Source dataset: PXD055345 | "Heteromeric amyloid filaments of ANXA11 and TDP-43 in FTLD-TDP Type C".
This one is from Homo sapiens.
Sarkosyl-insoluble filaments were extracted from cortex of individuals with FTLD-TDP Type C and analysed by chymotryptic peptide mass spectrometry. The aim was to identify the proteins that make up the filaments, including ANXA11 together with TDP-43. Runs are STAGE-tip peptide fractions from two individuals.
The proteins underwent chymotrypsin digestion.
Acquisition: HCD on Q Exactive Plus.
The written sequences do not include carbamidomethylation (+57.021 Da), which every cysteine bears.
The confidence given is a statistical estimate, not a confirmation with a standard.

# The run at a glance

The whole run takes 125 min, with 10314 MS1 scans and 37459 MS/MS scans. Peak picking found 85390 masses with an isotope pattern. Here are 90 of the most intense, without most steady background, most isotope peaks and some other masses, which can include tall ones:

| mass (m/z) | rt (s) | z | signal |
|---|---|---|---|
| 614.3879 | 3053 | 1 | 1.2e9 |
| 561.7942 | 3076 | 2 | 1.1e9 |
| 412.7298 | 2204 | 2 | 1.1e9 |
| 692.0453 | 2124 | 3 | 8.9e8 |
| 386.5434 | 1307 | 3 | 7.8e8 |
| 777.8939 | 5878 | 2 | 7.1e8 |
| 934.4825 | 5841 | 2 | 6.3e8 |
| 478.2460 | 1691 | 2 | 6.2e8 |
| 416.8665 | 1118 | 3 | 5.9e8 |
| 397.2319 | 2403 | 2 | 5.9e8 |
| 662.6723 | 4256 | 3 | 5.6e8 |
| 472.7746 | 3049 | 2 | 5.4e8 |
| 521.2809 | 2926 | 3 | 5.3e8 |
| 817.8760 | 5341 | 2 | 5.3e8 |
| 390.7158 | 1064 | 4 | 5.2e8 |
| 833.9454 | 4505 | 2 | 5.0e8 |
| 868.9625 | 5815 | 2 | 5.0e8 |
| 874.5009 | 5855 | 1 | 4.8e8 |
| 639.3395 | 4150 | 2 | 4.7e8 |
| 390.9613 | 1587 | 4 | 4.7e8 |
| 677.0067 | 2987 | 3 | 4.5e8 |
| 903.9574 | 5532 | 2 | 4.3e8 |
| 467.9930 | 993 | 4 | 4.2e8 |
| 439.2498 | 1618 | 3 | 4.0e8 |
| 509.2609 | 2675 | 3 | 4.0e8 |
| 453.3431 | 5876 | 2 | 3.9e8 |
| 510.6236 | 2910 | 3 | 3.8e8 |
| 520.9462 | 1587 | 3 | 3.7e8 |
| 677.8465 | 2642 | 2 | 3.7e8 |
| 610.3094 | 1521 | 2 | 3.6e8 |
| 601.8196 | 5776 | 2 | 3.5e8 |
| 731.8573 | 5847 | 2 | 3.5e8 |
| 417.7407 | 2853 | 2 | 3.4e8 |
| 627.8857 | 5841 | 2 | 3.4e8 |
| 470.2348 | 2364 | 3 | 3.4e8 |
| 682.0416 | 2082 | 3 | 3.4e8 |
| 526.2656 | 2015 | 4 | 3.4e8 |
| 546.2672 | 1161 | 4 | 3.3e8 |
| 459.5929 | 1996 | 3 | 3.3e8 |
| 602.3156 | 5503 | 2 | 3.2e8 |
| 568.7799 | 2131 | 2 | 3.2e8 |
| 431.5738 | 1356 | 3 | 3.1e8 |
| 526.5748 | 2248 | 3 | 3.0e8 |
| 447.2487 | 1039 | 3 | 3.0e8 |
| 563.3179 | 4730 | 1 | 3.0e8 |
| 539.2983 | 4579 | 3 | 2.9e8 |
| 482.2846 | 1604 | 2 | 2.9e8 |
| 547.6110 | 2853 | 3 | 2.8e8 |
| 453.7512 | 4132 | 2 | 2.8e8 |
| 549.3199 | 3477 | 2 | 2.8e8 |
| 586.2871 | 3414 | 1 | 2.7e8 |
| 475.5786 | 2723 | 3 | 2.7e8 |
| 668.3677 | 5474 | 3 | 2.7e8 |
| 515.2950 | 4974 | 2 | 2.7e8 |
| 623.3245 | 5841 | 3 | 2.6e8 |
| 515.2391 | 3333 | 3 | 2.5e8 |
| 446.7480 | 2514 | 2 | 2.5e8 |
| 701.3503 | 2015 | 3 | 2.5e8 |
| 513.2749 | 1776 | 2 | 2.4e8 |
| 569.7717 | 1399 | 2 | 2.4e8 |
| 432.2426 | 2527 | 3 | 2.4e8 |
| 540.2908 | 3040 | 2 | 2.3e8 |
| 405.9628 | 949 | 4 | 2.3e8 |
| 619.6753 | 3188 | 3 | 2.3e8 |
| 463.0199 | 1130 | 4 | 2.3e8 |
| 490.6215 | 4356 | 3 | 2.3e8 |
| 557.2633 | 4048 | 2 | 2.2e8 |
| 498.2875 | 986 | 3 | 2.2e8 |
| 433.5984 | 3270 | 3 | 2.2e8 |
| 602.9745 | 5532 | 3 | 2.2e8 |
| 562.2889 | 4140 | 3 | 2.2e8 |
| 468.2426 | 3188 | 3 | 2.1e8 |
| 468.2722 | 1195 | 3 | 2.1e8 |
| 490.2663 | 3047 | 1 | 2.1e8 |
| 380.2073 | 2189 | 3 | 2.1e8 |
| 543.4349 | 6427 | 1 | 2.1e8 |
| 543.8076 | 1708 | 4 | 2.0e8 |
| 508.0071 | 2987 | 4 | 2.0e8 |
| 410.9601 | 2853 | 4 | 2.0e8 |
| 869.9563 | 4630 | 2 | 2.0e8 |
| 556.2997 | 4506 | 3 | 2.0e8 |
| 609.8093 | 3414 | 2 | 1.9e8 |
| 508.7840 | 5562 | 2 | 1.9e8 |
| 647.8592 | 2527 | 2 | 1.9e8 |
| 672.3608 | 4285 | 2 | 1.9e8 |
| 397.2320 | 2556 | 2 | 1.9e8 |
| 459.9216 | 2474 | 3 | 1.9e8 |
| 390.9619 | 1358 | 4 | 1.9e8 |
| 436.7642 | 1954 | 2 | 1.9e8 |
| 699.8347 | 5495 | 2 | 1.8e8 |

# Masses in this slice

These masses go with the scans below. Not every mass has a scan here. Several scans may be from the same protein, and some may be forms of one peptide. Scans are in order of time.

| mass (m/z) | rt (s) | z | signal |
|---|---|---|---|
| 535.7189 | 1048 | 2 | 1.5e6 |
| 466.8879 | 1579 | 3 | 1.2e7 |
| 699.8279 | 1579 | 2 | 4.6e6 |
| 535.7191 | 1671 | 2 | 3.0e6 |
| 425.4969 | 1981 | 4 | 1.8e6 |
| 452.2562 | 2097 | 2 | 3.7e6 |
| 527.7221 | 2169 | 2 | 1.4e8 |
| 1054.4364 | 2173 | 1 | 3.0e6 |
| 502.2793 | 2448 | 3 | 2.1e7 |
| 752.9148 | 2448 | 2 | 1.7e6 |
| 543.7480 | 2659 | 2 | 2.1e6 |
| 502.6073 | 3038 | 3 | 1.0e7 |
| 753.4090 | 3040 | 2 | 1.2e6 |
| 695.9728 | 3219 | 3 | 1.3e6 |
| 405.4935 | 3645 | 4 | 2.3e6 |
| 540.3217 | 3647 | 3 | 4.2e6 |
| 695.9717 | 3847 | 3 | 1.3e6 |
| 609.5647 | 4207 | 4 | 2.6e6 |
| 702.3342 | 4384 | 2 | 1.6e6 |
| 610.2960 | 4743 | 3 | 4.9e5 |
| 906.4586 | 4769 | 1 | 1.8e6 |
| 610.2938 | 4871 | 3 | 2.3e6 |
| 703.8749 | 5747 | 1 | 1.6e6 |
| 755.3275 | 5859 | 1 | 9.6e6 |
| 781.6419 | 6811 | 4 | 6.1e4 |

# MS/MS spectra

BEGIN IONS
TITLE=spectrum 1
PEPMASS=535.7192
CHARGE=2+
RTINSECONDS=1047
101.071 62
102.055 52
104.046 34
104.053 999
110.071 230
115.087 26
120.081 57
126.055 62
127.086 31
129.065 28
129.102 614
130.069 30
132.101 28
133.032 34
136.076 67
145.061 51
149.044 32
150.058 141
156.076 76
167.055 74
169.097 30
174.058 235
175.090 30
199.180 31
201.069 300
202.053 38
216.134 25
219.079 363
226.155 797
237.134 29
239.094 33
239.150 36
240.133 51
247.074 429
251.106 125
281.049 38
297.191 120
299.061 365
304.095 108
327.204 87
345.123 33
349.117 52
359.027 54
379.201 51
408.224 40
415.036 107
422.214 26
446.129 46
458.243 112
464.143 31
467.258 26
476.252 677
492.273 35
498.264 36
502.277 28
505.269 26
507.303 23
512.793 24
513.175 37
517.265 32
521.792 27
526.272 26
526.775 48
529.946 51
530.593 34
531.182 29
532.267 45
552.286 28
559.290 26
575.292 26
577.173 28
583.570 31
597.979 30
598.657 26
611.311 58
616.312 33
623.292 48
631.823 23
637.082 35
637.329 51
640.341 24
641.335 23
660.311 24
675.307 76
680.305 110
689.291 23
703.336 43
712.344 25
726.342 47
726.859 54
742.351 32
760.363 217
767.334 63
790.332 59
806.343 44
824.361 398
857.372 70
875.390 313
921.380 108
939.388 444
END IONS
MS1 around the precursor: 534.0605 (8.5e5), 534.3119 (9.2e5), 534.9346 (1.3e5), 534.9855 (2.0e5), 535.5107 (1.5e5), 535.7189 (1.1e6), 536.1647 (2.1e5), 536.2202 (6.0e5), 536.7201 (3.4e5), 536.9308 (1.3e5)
Candidate sequences:
1. MDGSGM[+15.9949]PKTM (very high)
Protein: Calcium/calmodulin-dependent protein kinase type II subunit delta (CAMK2D, Q13557)
Peak assignments: imm(M) (104.053), internal GS (145.061), y1 (150.058), a2 (219.079), internal PK (226.155), b2 (247.074), y2 (251.106), b3 (304.095), internal PKT (327.204), internal GSGM[+15.9949] (349.117), y3 (379.201), y4-H2O (458.243), y4 (476.252), b6-CH4SO (531.182), y5-CH4SO (559.290), b6-H2O (577.173), y6-CH4SO (616.312), y5 (623.292), y6 (680.305), y8-CH4SO (760.363), y7 (767.334), y8-H2O (806.343), y8 (824.361), y9-CH4SO (875.390), b9 (921.380), y9 (939.388)

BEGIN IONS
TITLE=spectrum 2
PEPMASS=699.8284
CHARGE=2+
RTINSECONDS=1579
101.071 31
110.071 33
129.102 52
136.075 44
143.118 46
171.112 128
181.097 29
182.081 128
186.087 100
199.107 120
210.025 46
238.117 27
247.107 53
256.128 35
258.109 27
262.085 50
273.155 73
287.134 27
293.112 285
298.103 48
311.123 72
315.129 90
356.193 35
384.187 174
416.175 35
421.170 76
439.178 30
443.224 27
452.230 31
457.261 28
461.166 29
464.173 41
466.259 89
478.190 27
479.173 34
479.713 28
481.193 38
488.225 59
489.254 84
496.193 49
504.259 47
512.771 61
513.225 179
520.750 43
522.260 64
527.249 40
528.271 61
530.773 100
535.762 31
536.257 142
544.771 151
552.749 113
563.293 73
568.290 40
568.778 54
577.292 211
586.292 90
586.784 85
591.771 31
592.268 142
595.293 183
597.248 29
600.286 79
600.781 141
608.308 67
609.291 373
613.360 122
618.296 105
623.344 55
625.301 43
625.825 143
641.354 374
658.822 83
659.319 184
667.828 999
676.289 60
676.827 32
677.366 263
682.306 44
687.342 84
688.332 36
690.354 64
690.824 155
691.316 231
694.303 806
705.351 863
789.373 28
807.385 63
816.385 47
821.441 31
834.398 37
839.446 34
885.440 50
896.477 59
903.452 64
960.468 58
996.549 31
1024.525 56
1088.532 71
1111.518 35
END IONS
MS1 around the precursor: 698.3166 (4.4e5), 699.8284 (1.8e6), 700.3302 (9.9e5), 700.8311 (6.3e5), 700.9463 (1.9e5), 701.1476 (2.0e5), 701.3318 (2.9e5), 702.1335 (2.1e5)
Candidate sequences:
1. RCM[+15.9949]KIPTGQEY (very high)
Protein: Calcium/calmodulin-dependent protein kinase type II subunit delta (CAMK2D, Q13557)
Peak assignments: imm(Q) (101.071), imm(Y) (136.075), internal PT-CO (171.112), internal PT-H2O (181.097), y1 (182.081), internal GQ (186.087), internal PT (199.107), internal PTG-H2O (238.117), internal PTG (256.128), internal QE (258.109), internal TGQ (287.134), y2-H2O (293.112), y2 (311.123), internal GQE (315.129), internal PTGQ (384.187), internal TGQE (416.175), y3-H2O (421.170), y3 (439.178), b7-H2O++ (443.224), b7++ (452.230), b3 (464.173), y4-H2O (478.190), y4-NH3 (479.173), b4-CH4SO (528.271), b9-H2O++ (535.762), b9-NH3++ (536.257), b9++ (544.771), b4 (592.268), y5 (597.248), b10-H2O++ (600.286), b10-NH3++ (600.781), b10++ (609.291), b5-CH4SO (641.354), precursor-CH4SO++ (667.828), y6-H2O (676.289), b5-H2O (687.342), b5-NH3 (688.332), precursor-H2O++ (690.824), precursor-NH3++ (691.316), y6 (694.303), b5 (705.351), y7-H2O (789.373), y7 (807.385), b7-H2O (885.440), b8-CH4SO (896.477), b7 (903.452), b8 (960.468), b9 (1088.532)

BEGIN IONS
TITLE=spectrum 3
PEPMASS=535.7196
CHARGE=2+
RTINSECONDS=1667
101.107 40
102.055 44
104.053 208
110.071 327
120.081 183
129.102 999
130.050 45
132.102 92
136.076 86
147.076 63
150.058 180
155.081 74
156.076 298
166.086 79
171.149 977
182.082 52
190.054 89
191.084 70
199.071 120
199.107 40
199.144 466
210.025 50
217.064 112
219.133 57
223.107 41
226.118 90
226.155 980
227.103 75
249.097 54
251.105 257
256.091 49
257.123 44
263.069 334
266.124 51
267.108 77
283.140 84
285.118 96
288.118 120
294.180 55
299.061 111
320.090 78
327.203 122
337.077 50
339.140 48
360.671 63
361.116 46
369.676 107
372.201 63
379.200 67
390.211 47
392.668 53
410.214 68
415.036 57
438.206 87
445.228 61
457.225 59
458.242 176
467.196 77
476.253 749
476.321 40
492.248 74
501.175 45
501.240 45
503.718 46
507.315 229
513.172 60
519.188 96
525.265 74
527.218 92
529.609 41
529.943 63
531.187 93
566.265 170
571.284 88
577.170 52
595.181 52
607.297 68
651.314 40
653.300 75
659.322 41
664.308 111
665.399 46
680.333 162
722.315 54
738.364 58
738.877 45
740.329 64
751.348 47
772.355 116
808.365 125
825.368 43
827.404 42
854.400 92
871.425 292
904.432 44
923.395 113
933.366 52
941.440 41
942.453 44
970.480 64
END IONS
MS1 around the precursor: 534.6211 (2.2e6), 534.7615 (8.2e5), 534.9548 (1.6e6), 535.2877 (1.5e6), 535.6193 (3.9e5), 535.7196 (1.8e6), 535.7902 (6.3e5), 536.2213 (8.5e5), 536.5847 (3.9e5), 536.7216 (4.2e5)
The same precursor as scan 1, but 10 min later. A modification may sit on another residue here, which would move the fragments between the two sites. The peaks in common include that scan's y1, y2, y3 and y4.
Candidate sequences:
1. M[+15.9949]DGSGMPKTM (very high)
Protein: Calcium/calmodulin-dependent protein kinase type II subunit delta (CAMK2D, Q13557)
Peak assignments: imm(K) (101.107), imm(M) (104.053), y1 (150.058), b2-CH4SO (199.071), y2 (251.105), b3-CH4SO (256.091), b2 (263.069), b3 (320.090), internal PKT (327.203), y3 (379.200), y4-H2O (458.242), y4 (476.253), precursor-CH4SO++ (503.718), b6-CH4SO (531.187), b6-H2O (577.170), b6 (595.181), y5 (607.297), y6 (664.308), y7 (751.348), y8 (808.365), y9 (923.395)

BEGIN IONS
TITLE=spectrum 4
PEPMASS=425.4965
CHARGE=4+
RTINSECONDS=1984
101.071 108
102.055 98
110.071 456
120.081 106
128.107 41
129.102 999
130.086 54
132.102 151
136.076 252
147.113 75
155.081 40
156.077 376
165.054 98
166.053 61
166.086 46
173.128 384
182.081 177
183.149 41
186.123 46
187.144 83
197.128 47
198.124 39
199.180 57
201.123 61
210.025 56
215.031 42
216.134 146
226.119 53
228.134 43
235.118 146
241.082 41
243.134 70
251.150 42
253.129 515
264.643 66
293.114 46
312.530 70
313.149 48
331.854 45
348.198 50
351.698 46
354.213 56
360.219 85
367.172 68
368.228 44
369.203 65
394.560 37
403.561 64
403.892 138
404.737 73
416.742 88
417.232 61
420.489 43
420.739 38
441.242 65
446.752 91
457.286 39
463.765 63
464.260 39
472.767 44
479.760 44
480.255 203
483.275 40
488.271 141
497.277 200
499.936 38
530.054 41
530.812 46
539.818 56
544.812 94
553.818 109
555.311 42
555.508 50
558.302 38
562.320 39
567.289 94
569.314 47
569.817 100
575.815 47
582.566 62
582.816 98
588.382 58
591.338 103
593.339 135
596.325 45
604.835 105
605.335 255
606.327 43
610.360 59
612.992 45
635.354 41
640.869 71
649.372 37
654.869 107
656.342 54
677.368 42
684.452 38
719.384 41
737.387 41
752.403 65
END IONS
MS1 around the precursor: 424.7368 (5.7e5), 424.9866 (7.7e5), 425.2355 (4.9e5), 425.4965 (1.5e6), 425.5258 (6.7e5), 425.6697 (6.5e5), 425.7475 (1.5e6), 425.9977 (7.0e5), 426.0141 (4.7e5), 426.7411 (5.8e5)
Candidate sequences:
1. SKSNKPIHTIILNPH (very high)
Protein: Calcium/calmodulin-dependent protein kinase type II subunit delta (CAMK2D, Q13557)
Peak assignments: imm(H) (110.071), y1 (156.077), b2-H2O (198.124), b2 (216.134), y2-H2O (235.118), y2 (253.129), b5-NH3++ (264.643), b9+++ (331.854), y3 (367.172), b8++ (446.752), y8-H2O++ (463.765), y8-NH3++ (464.260), y8++ (472.767), y4 (480.255), b9-H2O++ (488.271), b9++ (497.277), b10-H2O++ (544.812), b10++ (553.818), y5 (593.339), b11++ (610.360)

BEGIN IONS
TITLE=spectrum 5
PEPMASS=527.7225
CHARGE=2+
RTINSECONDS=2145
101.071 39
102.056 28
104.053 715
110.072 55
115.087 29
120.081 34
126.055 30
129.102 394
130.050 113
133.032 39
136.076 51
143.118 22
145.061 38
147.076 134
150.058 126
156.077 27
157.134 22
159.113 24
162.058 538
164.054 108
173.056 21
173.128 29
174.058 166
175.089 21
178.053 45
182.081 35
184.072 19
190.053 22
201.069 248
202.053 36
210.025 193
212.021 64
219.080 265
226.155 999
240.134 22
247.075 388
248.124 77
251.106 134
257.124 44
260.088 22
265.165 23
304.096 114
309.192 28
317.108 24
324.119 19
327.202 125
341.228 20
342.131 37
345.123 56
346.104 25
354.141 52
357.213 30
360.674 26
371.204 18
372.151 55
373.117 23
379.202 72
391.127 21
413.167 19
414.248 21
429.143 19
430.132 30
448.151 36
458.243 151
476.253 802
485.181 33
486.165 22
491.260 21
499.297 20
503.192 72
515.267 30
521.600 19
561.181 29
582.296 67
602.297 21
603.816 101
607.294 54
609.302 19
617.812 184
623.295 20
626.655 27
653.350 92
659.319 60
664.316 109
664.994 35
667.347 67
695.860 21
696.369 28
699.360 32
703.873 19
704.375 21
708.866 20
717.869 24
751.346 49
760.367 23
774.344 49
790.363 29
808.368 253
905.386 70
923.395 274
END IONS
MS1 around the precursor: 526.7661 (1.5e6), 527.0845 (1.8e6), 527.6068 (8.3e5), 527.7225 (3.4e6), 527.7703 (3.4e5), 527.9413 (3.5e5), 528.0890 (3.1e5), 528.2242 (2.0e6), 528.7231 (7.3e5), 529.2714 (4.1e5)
Compared with scan 1, the neutral mass is about 15.99 Da lighter. Shared peaks include that scan's b2, b3, y1, y2, y3 and y4. Shifted by that mass: scan 1's b9 to 905.386, y5 to 607.294, y6 to 664.316, y7 to 751.346, y8 to 808.368.
Candidate sequences:
1. MDGSGMPKTM (very high)
Protein: Calcium/calmodulin-dependent protein kinase type II subunit delta (CAMK2D, Q13557)
Peak assignments: imm(M) (104.053), internal GS (145.061), y1 (150.058), internal DG (173.056), a2 (219.080), internal PK (226.155), b2 (247.075), y2 (251.106), internal DGS (260.088), b3 (304.096), internal PKT-H2O (309.192), internal DGSG (317.108), internal PKT (327.202), b4-H2O (373.117), y3 (379.202), b4 (391.127), b5 (448.151), y4-H2O (458.243), y4 (476.253), b6-H2O (561.181), y5 (607.294), y6 (664.316), y7 (751.346), y8-H2O (790.363), y8 (808.368), b9 (905.386), y9 (923.395)

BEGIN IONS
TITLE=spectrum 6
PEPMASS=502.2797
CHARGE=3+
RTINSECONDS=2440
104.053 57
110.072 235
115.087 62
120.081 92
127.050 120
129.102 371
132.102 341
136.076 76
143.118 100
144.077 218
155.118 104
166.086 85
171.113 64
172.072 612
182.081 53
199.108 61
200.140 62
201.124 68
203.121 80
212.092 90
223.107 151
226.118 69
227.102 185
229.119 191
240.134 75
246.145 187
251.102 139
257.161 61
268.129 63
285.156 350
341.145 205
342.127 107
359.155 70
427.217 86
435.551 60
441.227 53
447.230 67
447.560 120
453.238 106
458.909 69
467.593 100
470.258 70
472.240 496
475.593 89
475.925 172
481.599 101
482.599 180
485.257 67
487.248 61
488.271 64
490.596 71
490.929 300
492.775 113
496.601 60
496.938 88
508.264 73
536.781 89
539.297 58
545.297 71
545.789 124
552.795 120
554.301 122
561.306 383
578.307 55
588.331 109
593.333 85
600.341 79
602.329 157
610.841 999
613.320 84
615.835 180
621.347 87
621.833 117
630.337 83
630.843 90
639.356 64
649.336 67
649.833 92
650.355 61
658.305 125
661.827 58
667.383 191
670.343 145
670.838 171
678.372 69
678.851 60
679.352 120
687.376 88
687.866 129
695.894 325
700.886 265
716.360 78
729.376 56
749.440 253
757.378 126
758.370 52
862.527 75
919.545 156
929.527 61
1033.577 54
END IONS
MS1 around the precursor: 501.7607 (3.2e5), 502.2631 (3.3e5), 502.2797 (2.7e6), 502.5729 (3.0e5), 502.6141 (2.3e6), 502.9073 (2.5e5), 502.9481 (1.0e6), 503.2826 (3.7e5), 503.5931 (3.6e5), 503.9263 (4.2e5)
Candidate sequences:
1. NGIVHRDLKPENL (very high)
Protein: Calcium/calmodulin-dependent protein kinase type II subunit delta (CAMK2D, Q13557) (or a close relative)
Peak assignments: imm(H) (110.072), y1 (132.102), internal GI-CO (143.118), a2 (144.077), internal GI (171.113), b2 (172.072), internal PE-CO (199.108), internal PE (227.102), y2-NH3 (229.119), y2 (246.145), a3 (257.161), b3-NH3 (268.129), b3 (285.156), internal PEN (341.145), y4 (472.240), y8++ (492.775), precursor-NH3+++ (496.601), precursor-NH3+++ M+1 (496.938), internal VHRD (508.264), y9-NH3++ (552.795), y9++ (561.306), y5 (600.341), y10-NH3++ (602.329), y10++ (610.841), b11-H2O++ (621.347), b11-NH3++ (621.833), y11++ (667.383), b12-NH3++ (678.851), y12++ (695.894)

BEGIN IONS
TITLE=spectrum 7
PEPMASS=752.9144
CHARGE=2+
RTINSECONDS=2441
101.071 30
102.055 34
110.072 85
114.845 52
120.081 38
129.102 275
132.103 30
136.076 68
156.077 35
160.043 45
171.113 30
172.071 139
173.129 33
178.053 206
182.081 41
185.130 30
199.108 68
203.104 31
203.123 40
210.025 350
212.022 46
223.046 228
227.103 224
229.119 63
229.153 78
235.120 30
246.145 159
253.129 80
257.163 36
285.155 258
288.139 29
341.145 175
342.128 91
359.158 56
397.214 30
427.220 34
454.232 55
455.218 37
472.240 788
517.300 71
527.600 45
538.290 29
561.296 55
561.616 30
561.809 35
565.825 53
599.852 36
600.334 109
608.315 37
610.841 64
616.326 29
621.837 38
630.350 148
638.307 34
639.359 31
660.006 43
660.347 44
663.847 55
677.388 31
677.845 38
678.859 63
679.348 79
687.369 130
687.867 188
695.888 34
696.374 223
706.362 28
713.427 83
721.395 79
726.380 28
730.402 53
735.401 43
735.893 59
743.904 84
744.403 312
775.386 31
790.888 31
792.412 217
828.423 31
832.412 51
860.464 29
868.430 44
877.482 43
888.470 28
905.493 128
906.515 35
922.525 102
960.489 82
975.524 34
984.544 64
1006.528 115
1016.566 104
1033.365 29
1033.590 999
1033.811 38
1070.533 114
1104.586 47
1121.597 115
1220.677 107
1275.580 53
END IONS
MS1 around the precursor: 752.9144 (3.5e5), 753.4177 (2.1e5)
Same neutral mass as scan 6, at another charge and at about the same time. Recurring here: that scan's b2, b3, y1, y2, y4, y5, y10++ and y12++.
Candidate sequences:
1. NGIVHRDLKPENL (very high)
Protein: Calcium/calmodulin-dependent protein kinase type II subunit delta (CAMK2D, Q13557) (or a close relative)
Peak assignments: imm(E) (102.055), imm(H) (110.072), y1 (132.103), internal GI (171.113), b2 (172.071), internal PE-CO (199.108), internal PE (227.103), y2-NH3 (229.119), y2 (246.145), a3 (257.163), b3 (285.155), internal PEN (341.145), y4-H2O (454.232), y4-NH3 (455.218), y4 (472.240), b9++ (517.300), b10++ (565.825), y5 (600.334), y10++ (610.841), b11-NH3++ (621.837), b11++ (630.350), b6-NH3 (660.347), b6 (677.388), b12-NH3++ (678.859), b12++ (687.369), b12++ M+1 (687.867), y12++ (695.888), y6 (713.427), precursor-H2O++ (743.904), precursor-NH3++ (744.403), b7-NH3 (775.386), b7 (792.412), b8-NH3 (888.470), b8 (905.493), y8 (984.544), b9-NH3 (1016.566), b9 (1033.590), y9-NH3 (1104.586), y9 (1121.597), y10 (1220.677)

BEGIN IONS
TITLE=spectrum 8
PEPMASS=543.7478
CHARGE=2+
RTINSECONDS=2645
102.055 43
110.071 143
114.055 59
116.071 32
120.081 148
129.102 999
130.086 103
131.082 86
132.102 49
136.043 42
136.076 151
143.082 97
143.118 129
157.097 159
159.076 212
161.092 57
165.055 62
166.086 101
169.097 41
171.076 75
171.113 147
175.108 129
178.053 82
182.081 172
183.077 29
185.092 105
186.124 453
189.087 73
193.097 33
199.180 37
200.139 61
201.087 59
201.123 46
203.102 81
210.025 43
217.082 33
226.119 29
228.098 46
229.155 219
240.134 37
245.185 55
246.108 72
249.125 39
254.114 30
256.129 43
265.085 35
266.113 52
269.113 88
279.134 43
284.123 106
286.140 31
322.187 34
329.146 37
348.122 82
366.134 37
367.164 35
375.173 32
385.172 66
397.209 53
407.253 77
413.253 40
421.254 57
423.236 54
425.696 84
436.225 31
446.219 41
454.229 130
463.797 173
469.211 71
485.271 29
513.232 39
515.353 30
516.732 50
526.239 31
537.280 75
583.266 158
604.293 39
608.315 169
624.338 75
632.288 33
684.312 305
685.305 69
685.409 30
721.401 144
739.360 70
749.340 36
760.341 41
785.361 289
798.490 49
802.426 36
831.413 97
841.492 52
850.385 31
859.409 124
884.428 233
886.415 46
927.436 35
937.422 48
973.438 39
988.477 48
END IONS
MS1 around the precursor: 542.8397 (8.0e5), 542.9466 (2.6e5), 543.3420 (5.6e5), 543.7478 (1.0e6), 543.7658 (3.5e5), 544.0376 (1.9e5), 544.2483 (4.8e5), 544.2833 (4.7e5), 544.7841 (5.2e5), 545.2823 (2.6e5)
Candidate sequences:
1. [+42.0106]-ASTTTCTRF (very high)
Protein: Calcium/calmodulin-dependent protein kinase type II subunit delta (CAMK2D, Q13557)
Peak assignments: b1 (114.055), imm(F) (120.081), y1 (166.086), b2-H2O (183.077), b2 (201.087), b3-H2O (284.123), y2 (322.187), b4-H2O (385.172), y3 (423.236), y4 (583.266), y5 (684.312), y6 (785.361), y7 (886.415), y8 (973.438)

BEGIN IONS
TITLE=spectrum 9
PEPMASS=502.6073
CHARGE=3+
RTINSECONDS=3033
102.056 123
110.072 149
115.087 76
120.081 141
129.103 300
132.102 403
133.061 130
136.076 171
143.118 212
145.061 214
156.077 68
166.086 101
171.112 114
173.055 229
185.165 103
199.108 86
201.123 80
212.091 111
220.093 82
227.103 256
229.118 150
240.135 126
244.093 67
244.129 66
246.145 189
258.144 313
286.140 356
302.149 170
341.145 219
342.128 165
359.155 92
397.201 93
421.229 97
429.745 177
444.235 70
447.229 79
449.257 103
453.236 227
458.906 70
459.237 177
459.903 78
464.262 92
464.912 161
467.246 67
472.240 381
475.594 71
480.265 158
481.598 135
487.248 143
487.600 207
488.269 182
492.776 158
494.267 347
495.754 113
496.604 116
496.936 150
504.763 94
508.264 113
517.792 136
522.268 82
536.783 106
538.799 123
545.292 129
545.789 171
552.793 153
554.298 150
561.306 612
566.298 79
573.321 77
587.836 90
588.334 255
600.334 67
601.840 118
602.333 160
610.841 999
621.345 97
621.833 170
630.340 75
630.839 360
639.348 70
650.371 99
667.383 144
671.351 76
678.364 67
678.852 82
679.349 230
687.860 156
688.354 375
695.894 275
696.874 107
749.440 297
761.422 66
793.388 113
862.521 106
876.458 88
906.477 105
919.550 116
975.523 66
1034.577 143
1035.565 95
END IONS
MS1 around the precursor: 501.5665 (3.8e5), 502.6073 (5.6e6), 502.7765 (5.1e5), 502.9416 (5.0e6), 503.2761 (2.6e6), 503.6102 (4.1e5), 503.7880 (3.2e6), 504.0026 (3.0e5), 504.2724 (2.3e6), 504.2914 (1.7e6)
Against scan 6, this peptide measures about 0.98 Da heavier. Recurring here: that scan's y2, y4, y5, y8++, y9++, y10++, y11++ and y12++. Shifted by that mass: that scan's b2 to 173.055, b3 to 286.140.
Candidate sequences:
1. N[+0.9840]GIVHRDLKPENL (very high)
Protein: Calcium/calmodulin-dependent protein kinase type II subunit delta (CAMK2D, Q13557) (or a close relative)
Peak assignments: imm(E) (102.056), imm(H) (110.072), y1 (132.102), internal GI-CO (143.118), a2 (145.061), internal GI (171.112), b2 (173.055), internal PE-CO (199.108), internal PE (227.103), y2-NH3 (229.118), internal EN (244.093), y2 (246.145), a3 (258.144), b3 (286.140), internal PEN (341.145), b7++ (397.201), y12+++ (464.262), y4 (472.240), y8++ (492.776), precursor-H2O+++ (496.604), precursor-NH3+++ (496.936), internal VHRD (508.264), b9++ (517.792), b5 (522.268), y9-NH3++ (552.793), y9++ (561.306), y5 (600.334), y10-H2O++ (601.840), y10-NH3++ (602.333), y10++ (610.841), b11-H2O++ (621.833), b11++ (630.839), a6 (650.371), y11++ (667.383), b6 (678.364), b12-H2O++ (678.852), b12-NH3++ (679.349), b12++ (687.860), y12++ (695.894), b7 (793.388), b8 (906.477), b9 (1034.577)

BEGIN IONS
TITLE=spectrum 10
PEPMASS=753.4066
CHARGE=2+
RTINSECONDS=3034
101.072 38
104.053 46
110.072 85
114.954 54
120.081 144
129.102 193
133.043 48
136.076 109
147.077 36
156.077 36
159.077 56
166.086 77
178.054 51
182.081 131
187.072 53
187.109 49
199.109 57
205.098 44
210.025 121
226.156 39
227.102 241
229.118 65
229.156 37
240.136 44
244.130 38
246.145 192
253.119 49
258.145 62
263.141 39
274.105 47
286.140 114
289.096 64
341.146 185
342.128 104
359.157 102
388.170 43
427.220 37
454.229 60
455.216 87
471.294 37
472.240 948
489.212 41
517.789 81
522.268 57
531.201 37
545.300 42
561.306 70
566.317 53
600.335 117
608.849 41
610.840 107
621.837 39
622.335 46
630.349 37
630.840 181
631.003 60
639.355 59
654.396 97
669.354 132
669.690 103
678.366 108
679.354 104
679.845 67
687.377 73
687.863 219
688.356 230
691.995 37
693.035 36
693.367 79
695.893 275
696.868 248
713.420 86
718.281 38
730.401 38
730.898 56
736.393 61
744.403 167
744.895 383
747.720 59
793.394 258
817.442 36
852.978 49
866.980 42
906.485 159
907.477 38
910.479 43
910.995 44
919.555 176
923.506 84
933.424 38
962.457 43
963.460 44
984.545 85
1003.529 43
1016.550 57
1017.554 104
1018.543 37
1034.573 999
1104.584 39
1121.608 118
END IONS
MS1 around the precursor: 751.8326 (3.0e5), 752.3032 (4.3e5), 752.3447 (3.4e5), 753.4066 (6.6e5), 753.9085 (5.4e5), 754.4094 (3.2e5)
Same neutral mass as scan 9, at another charge and at about the same time. Shared peaks include that scan's b11++, b12++, y2, y4, y5, y9++, y10++ and y12++.
Candidate sequences:
1. N[+0.9840]GIVHRDLKPENL (very high)
Protein: Calcium/calmodulin-dependent protein kinase type II subunit delta (CAMK2D, Q13557) (or a close relative)
Peak assignments: imm(H) (110.072), internal PE-CO (199.109), internal KP (226.156), internal PE (227.102), y2-NH3 (229.118), y2 (246.145), a3 (258.145), b3 (286.140), internal PEN (341.146), y4-H2O (454.229), y4-NH3 (455.216), y4 (472.240), b9++ (517.789), b5 (522.268), y9++ (561.306), b10++ (566.317), y5 (600.335), y10++ (610.840), b11-H2O++ (621.837), b11-H2O++ M+1 (622.335), b11++ (630.840), b6 (678.366), y12-NH3++ (687.377), b12++ (687.863), y12++ (695.893), y6 (713.420), precursor-H2O++ (744.403), precursor-NH3++ (744.895), b7 (793.394), b8 (906.485), y8 (984.545), b9-NH3 (1017.554), b9 (1034.573), y9-NH3 (1104.584), y9 (1121.608)

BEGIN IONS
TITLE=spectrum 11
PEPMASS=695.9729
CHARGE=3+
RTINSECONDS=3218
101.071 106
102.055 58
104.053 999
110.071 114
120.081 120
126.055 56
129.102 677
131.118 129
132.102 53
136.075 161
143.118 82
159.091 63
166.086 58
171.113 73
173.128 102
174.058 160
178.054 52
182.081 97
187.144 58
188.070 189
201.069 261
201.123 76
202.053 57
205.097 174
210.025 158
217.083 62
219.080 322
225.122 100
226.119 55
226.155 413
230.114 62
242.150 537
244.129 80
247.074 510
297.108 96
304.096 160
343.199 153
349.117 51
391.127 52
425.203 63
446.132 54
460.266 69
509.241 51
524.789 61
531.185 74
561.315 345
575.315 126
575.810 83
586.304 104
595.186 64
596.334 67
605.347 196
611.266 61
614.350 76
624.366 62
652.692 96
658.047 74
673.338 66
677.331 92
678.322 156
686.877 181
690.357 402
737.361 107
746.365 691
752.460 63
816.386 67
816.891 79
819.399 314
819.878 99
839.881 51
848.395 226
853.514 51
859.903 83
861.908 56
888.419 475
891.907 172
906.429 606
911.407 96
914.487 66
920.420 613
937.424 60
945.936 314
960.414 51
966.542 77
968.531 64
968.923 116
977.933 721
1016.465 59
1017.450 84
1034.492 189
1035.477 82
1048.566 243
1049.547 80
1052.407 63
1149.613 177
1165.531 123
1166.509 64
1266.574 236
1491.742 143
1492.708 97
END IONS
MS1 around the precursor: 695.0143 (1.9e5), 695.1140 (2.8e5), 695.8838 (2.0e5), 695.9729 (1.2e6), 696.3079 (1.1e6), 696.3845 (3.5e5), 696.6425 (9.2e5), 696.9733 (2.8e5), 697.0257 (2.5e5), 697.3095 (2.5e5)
Compared with scan 3, the neutral mass is about 1015.47 Da heavier. The peaks in common include scan 3's b6. Moved by the same mass: scan 3's y1 to 1165.531 (y9 here), y2 to 1266.574 (y10 here).
Candidate sequences:
1. MDGSGM[+15.9949]PKTMQSEETRVW (very high)
Protein: Calcium/calmodulin-dependent protein kinase type II subunit delta (CAMK2D, Q13557)
Peak assignments: imm(Q) (101.071), imm(E) (102.055), imm(M) (104.053), imm(W) (159.091), y1 (205.097), internal SE (217.083), a2 (219.080), internal PK (226.155), b2 (247.074), b3 (304.096), internal GSGM[+15.9949] (349.117), b4 (391.127), y3 (460.266), y8-NH3++ (509.241), b6-CH4SO (531.185), y4 (561.315), internal PKTMQ (586.304), b6 (595.186), y5-NH3 (673.338), y5 (690.357), y12-H2O++ (737.361), y12++ (746.365), y6 (819.399), y13++ (819.878), y14-NH3++ (839.881), y14++ (848.395), y7-H2O (888.419), y15++ (891.907), y7 (906.429), y16-H2O++ (911.407), y16++ (920.420), y17-CH4SO++ (945.936), y17-H2O++ (968.923), y17++ (977.933), y8 (1034.492), y9 (1165.531), y10 (1266.574)

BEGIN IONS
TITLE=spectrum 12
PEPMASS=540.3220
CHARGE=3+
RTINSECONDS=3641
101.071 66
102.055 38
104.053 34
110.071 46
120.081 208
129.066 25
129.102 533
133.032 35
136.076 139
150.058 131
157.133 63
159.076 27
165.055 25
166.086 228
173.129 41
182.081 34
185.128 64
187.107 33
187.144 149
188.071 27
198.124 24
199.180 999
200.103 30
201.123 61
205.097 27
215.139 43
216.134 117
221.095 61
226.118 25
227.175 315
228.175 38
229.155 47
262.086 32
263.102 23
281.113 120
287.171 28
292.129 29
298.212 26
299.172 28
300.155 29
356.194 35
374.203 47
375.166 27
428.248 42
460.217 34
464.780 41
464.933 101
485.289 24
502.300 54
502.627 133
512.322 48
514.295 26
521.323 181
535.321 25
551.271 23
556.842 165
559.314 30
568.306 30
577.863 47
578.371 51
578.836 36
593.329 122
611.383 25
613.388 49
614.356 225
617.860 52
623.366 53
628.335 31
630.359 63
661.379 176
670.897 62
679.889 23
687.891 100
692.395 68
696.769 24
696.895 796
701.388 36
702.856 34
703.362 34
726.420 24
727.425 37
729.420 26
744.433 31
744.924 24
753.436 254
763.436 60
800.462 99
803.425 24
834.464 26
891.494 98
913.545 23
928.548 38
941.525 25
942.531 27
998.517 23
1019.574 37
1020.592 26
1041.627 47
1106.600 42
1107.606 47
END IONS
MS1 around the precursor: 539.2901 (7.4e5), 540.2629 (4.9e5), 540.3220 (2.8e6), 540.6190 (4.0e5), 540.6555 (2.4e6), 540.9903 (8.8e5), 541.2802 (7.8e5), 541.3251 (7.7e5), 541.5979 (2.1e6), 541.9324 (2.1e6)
Candidate sequences:
1. LLASKSKGAAVKLADF (very high)
Protein: Calcium/calmodulin-dependent protein kinase type II subunit delta (CAMK2D, Q13557)
Peak assignments: internal GA-CO (101.071), imm(F) (120.081), internal GA (129.066), internal LA-CO (157.133), internal AS (159.076), y1 (166.086), internal LA (185.128), internal SK-H2O (198.124), a2 (199.180), internal GAA (200.103), internal SK (216.134), b2 (227.175), y2-H2O (263.102), y2 (281.113), internal ASK (287.171), b3 (298.212), internal GAAV (299.172), internal LAD (300.155), internal ASKS (374.203), internal KLAD (428.248), y14+++ (464.933), y15+++ (502.627), b12++ (577.863), y5 (593.329), y12++ (617.860), y13++ (661.379), y14-H2O++ (687.891), y6 (692.395), y14++ (696.895), y15-H2O++ (744.433), y15-NH3++ (744.924), y15++ (753.436), y7 (763.436), y8 (834.464), y9 (891.494), y10 (1019.574)

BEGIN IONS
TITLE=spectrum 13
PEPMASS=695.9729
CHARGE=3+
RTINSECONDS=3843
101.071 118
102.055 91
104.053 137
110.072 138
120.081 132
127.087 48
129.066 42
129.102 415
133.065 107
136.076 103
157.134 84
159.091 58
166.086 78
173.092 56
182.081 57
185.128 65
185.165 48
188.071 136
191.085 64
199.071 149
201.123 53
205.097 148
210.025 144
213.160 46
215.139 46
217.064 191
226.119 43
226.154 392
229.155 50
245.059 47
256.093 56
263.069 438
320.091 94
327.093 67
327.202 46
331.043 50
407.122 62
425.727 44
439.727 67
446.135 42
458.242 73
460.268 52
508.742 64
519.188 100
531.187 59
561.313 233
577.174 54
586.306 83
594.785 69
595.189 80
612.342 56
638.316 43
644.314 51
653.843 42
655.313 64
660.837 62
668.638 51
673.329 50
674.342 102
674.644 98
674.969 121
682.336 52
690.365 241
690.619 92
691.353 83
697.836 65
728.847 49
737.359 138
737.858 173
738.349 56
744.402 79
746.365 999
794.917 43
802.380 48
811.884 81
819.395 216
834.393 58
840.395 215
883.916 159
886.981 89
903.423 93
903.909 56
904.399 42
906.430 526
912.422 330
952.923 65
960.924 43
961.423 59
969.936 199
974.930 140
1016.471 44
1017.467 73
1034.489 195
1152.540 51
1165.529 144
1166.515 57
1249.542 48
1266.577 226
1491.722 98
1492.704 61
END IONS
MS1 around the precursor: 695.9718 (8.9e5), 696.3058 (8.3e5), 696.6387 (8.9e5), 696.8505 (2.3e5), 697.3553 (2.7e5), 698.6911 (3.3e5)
The same precursor as scan 11, but 10 min later. A modification may sit on another residue here, which would move the fragments between the two sites. The peaks in common include scan 11's y3, y4, y6, y7, y8, y9, y10 and y12++.
Candidate sequences:
1. M[+15.9949]DGSGMPKTMQSEETRVW (very high)
Protein: Calcium/calmodulin-dependent protein kinase type II subunit delta (CAMK2D, Q13557)
Peak assignments: imm(Q) (101.071), imm(E) (102.055), imm(M) (104.053), imm(W) (159.091), b2-CH4SO (199.071), y1 (205.097), internal PK (226.154), b2-H2O (245.059), b3-CH4SO (256.093), b2 (263.069), b3 (320.091), internal PKT (327.202), b4 (407.122), b5-H2O (446.135), internal MPKT (458.242), y3 (460.268), y8-H2O++ (508.742), b6-CH4SO (531.187), y4 (561.313), b6-H2O (577.174), b6 (595.189), y5-NH3 (673.329), precursor-CH4SO+++ (674.644), y11++ (697.836), y12-H2O++ (737.359), y12-NH3++ (737.858), y12++ (746.365), y13++ (811.884), y6 (819.395), y14++ (840.395), y15++ (883.916), y16-H2O++ (903.423), y16-NH3++ (903.909), y7 (906.430), y16++ (912.422), y17-H2O++ (960.924), y17-NH3++ (961.423), y17++ (969.936), y8-H2O (1016.471), y8-NH3 (1017.467), y8 (1034.489), y9 (1165.529), y10-NH3 (1249.542), y10 (1266.577), y12 (1491.722)

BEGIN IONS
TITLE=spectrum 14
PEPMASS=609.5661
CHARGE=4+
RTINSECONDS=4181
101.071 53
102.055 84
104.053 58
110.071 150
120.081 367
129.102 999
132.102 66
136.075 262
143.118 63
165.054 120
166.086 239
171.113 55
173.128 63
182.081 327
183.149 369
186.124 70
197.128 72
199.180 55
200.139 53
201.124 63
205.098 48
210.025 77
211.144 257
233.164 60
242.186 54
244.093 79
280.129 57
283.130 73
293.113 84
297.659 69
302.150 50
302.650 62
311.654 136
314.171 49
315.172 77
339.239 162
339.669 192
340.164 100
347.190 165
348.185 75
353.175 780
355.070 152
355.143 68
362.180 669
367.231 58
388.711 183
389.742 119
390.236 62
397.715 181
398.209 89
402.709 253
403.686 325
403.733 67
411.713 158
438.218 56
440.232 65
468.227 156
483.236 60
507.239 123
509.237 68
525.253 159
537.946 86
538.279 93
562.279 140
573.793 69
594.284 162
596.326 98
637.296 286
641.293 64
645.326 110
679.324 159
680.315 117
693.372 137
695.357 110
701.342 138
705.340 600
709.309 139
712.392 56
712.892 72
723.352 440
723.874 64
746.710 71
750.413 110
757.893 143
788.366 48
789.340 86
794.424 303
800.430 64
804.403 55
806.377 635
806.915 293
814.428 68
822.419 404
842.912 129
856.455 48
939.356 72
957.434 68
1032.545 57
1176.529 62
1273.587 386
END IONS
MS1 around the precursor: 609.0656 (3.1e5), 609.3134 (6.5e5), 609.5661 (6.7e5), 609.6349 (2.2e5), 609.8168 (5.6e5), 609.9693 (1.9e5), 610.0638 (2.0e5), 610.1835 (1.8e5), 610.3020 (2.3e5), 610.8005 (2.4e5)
Candidate sequences:
1. HRSGSPTVPIKPPCIPN[+0.9840]GKENF at M+2 (high)
Protein: Calcium/calmodulin-dependent protein kinase type II subunit delta (CAMK2D, Q13557)
Peak assignments: imm(E) (102.055), imm(H) (110.071), imm(F) (120.081), y1 (166.086), internal TV-CO (173.128), internal PI-CO (183.149), internal GK (186.124), internal VP (197.128), internal TV (201.124), internal PI (211.144), internal IK (242.186), internal EN (244.093), y2 (280.129), b6-H2O++ (302.650), b6++ (311.654), internal PIK (339.239), b7-H2O++ (353.175), internal PPC (355.143), b7++ (362.180), b8-H2O++ (402.709), y7++ (403.686), b8++ (411.713), b4 (438.218), internal PPCI (468.227), internal KPPC (483.236), b5-H2O (507.239), b5 (525.253), y14+++ (537.946), y14+++ M+1 (538.279), y5 (594.284), y11++ (637.296), internal PIKPPC (693.372), a7 (695.357), y12++ (701.342), b7-H2O (705.340), y6 (709.309), b7 (723.352), b14++ (757.893), y7-H2O (788.366), y7-NH3 (789.340), a8 (794.424), b8-H2O (804.403), y7 (806.377), b15++ (814.428), b8 (822.419), b10 (1032.545), y10 (1176.529), y11 (1273.587)

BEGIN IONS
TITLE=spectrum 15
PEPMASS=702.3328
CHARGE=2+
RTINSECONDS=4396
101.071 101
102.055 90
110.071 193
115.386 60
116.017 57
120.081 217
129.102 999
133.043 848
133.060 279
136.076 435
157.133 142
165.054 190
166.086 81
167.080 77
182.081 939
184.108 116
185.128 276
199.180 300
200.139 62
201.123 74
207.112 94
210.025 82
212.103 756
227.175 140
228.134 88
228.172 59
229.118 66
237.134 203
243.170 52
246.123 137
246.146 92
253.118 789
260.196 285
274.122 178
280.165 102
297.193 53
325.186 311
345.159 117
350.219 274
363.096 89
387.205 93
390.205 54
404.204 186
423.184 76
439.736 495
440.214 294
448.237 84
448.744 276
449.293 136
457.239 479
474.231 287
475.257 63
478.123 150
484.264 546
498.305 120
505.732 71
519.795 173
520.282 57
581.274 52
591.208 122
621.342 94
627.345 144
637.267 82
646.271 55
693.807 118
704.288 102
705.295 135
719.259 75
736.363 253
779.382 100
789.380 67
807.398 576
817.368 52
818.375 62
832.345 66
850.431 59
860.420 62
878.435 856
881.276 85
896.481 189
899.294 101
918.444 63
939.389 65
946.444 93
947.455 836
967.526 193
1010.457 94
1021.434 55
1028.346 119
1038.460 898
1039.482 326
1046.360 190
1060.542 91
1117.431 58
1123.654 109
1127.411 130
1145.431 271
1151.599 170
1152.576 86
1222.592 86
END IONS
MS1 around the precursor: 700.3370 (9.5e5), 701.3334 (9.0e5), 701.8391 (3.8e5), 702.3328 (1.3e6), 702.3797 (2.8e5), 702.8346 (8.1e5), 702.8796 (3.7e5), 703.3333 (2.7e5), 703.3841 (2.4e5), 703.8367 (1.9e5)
Candidate sequences:
1. VHLVGDDAACIAY (very high)
Protein: Calcium/calmodulin-dependent protein kinase type II subunit delta (CAMK2D, Q13557)
Peak assignments: imm(H) (110.071), imm(C(cam)) (133.043), imm(Y) (136.076), y1 (182.081), b2 (237.134), y2 (253.118), internal ACI (345.159), b3 (350.219), b8++ (404.204), b6 (621.342), b7 (736.363), b8-H2O (789.380), b8 (807.398), b9-H2O (860.420), b9 (878.435), b10 (1038.460), b12 (1222.592)

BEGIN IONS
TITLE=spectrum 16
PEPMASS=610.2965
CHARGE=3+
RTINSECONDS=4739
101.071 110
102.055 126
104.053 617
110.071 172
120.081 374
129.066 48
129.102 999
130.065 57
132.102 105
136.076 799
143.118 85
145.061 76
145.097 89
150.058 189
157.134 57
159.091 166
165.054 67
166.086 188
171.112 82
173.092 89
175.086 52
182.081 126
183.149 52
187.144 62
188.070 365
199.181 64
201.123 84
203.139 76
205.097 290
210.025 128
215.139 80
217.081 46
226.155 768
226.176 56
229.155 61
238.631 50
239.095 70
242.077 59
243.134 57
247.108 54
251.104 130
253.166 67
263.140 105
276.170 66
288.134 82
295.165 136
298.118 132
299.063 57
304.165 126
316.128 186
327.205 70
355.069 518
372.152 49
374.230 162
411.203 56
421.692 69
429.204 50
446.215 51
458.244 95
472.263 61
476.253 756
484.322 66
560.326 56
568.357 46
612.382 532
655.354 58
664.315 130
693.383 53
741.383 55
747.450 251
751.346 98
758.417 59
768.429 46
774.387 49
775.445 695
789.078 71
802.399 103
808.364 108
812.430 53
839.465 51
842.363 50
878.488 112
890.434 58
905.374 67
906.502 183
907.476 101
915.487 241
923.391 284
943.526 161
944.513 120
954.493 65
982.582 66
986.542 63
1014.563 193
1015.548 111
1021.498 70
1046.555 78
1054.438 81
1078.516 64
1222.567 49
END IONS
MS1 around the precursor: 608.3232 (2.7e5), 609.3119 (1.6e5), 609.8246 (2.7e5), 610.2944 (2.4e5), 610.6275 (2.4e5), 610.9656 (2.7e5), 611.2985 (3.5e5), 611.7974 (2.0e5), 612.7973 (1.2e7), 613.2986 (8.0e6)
Relative to scan 5, the neutral mass is about 774.44 Da heavier. The peaks in common include that scan's y1, y2, y4, y6, y7, y8 and y9. Moved by the same mass: scan 5's b2 to 1021.498 (b8 here), b3 to 1078.516 (b9 here), b5 to 1222.567 (b11 here).
Candidate sequences:
1. IRLTQYMDGSGMPKTM (very high)
Protein: Calcium/calmodulin-dependent protein kinase type II subunit delta (CAMK2D, Q13557)
Peak assignments: imm(Q) (101.071), imm(M) (104.053), imm(Y) (136.076), y1 (150.058), y4++ (238.631), y2 (251.104), b2-NH3 (253.166), internal PKT (327.205), y4-H2O (458.244), y4 (476.253), b4 (484.322), b5 (612.382), y6 (664.315), a6 (747.450), y7 (751.346), b6-NH3 (758.417), b6 (775.445), y8 (808.364), a7 (878.488), y9-H2O (905.374), b7 (906.502), y9 (923.391), b8 (1021.498), y10 (1054.438), b9 (1078.516), b11 (1222.567)

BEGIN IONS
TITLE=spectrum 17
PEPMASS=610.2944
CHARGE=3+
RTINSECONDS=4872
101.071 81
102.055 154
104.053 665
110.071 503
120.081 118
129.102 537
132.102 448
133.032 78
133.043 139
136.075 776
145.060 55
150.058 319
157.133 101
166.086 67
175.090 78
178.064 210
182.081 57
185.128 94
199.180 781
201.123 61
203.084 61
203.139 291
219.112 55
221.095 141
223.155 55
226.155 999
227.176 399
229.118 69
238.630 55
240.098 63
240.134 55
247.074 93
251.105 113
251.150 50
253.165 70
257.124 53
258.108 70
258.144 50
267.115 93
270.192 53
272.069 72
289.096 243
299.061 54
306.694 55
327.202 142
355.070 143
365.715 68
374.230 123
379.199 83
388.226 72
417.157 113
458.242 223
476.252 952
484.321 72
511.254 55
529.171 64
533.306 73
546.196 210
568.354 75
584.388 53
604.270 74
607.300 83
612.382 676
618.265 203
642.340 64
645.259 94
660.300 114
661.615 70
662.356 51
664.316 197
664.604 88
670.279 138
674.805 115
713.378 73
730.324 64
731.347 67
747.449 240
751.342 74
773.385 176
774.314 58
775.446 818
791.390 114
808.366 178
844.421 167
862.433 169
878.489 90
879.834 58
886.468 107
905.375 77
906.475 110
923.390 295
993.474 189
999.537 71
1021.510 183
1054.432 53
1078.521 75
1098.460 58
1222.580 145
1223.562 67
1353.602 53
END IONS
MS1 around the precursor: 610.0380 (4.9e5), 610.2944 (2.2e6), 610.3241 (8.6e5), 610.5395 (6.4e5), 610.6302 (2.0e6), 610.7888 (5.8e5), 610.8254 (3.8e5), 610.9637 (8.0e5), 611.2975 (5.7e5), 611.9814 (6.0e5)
The same precursor as scan 16, but 2 min later. The peaks in common include that scan's y2, y4, y4++, y6, y7, y8, y9 and y10.
Candidate sequences:
1. IRLTQYMDGSGMPKTM (very high)
Protein: Calcium/calmodulin-dependent protein kinase type II subunit delta (CAMK2D, Q13557)
Peak assignments: imm(Q) (101.071), imm(M) (104.053), imm(Y) (136.075), y1 (150.058), y4++ (238.630), y2 (251.105), b2-NH3 (253.165), b2 (270.192), b5++ (306.694), internal PKT (327.202), y3 (379.199), b6++ (388.226), y4-H2O (458.242), y4 (476.252), b4 (484.321), b8++ (511.254), a5 (584.388), y5 (607.300), b5 (612.382), y6 (664.316), a6 (747.449), y7 (751.342), b6 (775.446), y8 (808.366), a7 (878.489), y9-H2O (905.375), b7 (906.475), y9 (923.390), b8 (1021.510), y10 (1054.432), b9 (1078.521), b11 (1222.580), b12 (1353.602)

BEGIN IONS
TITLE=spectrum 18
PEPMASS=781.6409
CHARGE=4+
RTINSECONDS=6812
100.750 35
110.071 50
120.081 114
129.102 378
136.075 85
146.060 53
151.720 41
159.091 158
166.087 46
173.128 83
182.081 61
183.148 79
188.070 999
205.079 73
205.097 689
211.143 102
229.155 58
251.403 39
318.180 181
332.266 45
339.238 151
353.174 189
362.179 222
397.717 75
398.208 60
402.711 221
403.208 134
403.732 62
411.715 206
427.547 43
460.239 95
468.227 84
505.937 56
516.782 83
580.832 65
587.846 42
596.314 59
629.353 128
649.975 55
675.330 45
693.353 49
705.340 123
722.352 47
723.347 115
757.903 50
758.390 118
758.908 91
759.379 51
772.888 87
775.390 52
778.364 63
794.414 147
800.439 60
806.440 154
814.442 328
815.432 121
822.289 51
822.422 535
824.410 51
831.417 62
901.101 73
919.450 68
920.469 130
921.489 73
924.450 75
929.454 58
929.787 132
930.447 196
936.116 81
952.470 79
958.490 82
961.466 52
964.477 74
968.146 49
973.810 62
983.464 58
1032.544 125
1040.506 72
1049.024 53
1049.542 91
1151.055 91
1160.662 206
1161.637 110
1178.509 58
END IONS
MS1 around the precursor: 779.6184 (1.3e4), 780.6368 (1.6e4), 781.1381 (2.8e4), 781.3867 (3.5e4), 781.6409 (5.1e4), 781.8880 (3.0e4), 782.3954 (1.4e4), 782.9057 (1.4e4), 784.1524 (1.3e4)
Candidate sequences:
1. HRSGSPTVPIKPPCIPN[+0.9840]GKENFSGGTSLW at M+2 (high)
2. HRSGSPTVPIKPPCIPNGKEN[+0.9840]FSGGTSLW at M+2 (very low)
Protein: Calcium/calmodulin-dependent protein kinase type II subunit delta (CAMK2D, Q13557)
Peak assignments under the best match: imm(H) (110.071), imm(F) (120.081), imm(W) (159.091), internal PI-CO (183.148), y1 (205.097), internal PI (211.143), y2 (318.180), internal PIK (339.238), b7-H2O++ (353.174), b7++ (362.179), b8-H2O++ (402.711), b8-NH3++ (403.208), b8++ (411.715), b9++ (460.239), internal PPCI (468.227), b10++ (516.782), b11++ (580.832), b12++ (629.353), b7-H2O (705.340), b7 (723.347), b14++ (757.903), b15++ (814.442), b8 (822.422), b17++ (920.469), b10 (1032.544), b11 (1160.662)

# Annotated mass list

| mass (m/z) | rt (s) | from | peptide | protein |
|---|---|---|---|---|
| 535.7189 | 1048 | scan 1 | MDGSGM[+15.9949]PKTM | CAMK2D |
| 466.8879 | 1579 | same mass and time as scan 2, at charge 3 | RCM[+15.9949]KIPTGQEY | CAMK2D |
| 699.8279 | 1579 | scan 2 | RCM[+15.9949]KIPTGQEY | CAMK2D |
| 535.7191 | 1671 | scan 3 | M[+15.9949]DGSGMPKTM | CAMK2D |
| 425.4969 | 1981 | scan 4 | SKSNKPIHTIILNPH | CAMK2D |
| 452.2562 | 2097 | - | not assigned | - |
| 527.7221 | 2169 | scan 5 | MDGSGMPKTM | CAMK2D |
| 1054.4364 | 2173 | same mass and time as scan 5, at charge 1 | MDGSGMPKTM | CAMK2D |
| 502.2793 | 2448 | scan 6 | NGIVHRDLKPENL | CAMK2D (or a close relative) |
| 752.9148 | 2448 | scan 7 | NGIVHRDLKPENL | CAMK2D (or a close relative) |
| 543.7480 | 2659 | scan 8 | [+42.0106]-ASTTTCTRF | CAMK2D |
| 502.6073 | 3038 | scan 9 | N[+0.9840]GIVHRDLKPENL | CAMK2D (or a close relative) |
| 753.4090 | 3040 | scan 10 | N[+0.9840]GIVHRDLKPENL | CAMK2D (or a close relative) |
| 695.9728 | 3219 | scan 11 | MDGSGM[+15.9949]PKTMQSEETRVW | CAMK2D |
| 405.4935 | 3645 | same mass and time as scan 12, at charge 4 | LLASKSKGAAVKLADF | CAMK2D |
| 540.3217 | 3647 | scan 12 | LLASKSKGAAVKLADF | CAMK2D |
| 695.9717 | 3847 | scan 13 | M[+15.9949]DGSGMPKTMQSEETRVW | CAMK2D |
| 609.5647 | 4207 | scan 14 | HRSGSPTVPIKPPCIPN[+0.9840]GKENF at M+2 | CAMK2D |
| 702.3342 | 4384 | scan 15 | VHLVGDDAACIAY | CAMK2D |
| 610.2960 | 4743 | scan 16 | IRLTQYMDGSGMPKTM | CAMK2D |
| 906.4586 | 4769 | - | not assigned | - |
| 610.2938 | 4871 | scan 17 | IRLTQYMDGSGMPKTM | CAMK2D |
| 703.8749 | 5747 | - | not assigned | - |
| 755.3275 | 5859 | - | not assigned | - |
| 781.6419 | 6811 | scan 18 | HRSGSPTVPIKPPCIPN[+0.9840]GKENFSGGTSLW at M+2 | CAMK2D |

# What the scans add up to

- Scans 1, 2, 3, 4, 5, 6, 7, 8, 9, 10, 11, 12, 13, 14, 15, 16, 17 and 18: 11 peptides of Calcium/calmodulin-dependent protein kinase type II subunit delta (CAMK2D, Q13557). These scans cover residues 2-10, 30-40, 130-158, 404-455 and 468-496 of its 499 residues. 1 of the peptides could also come from a close relative.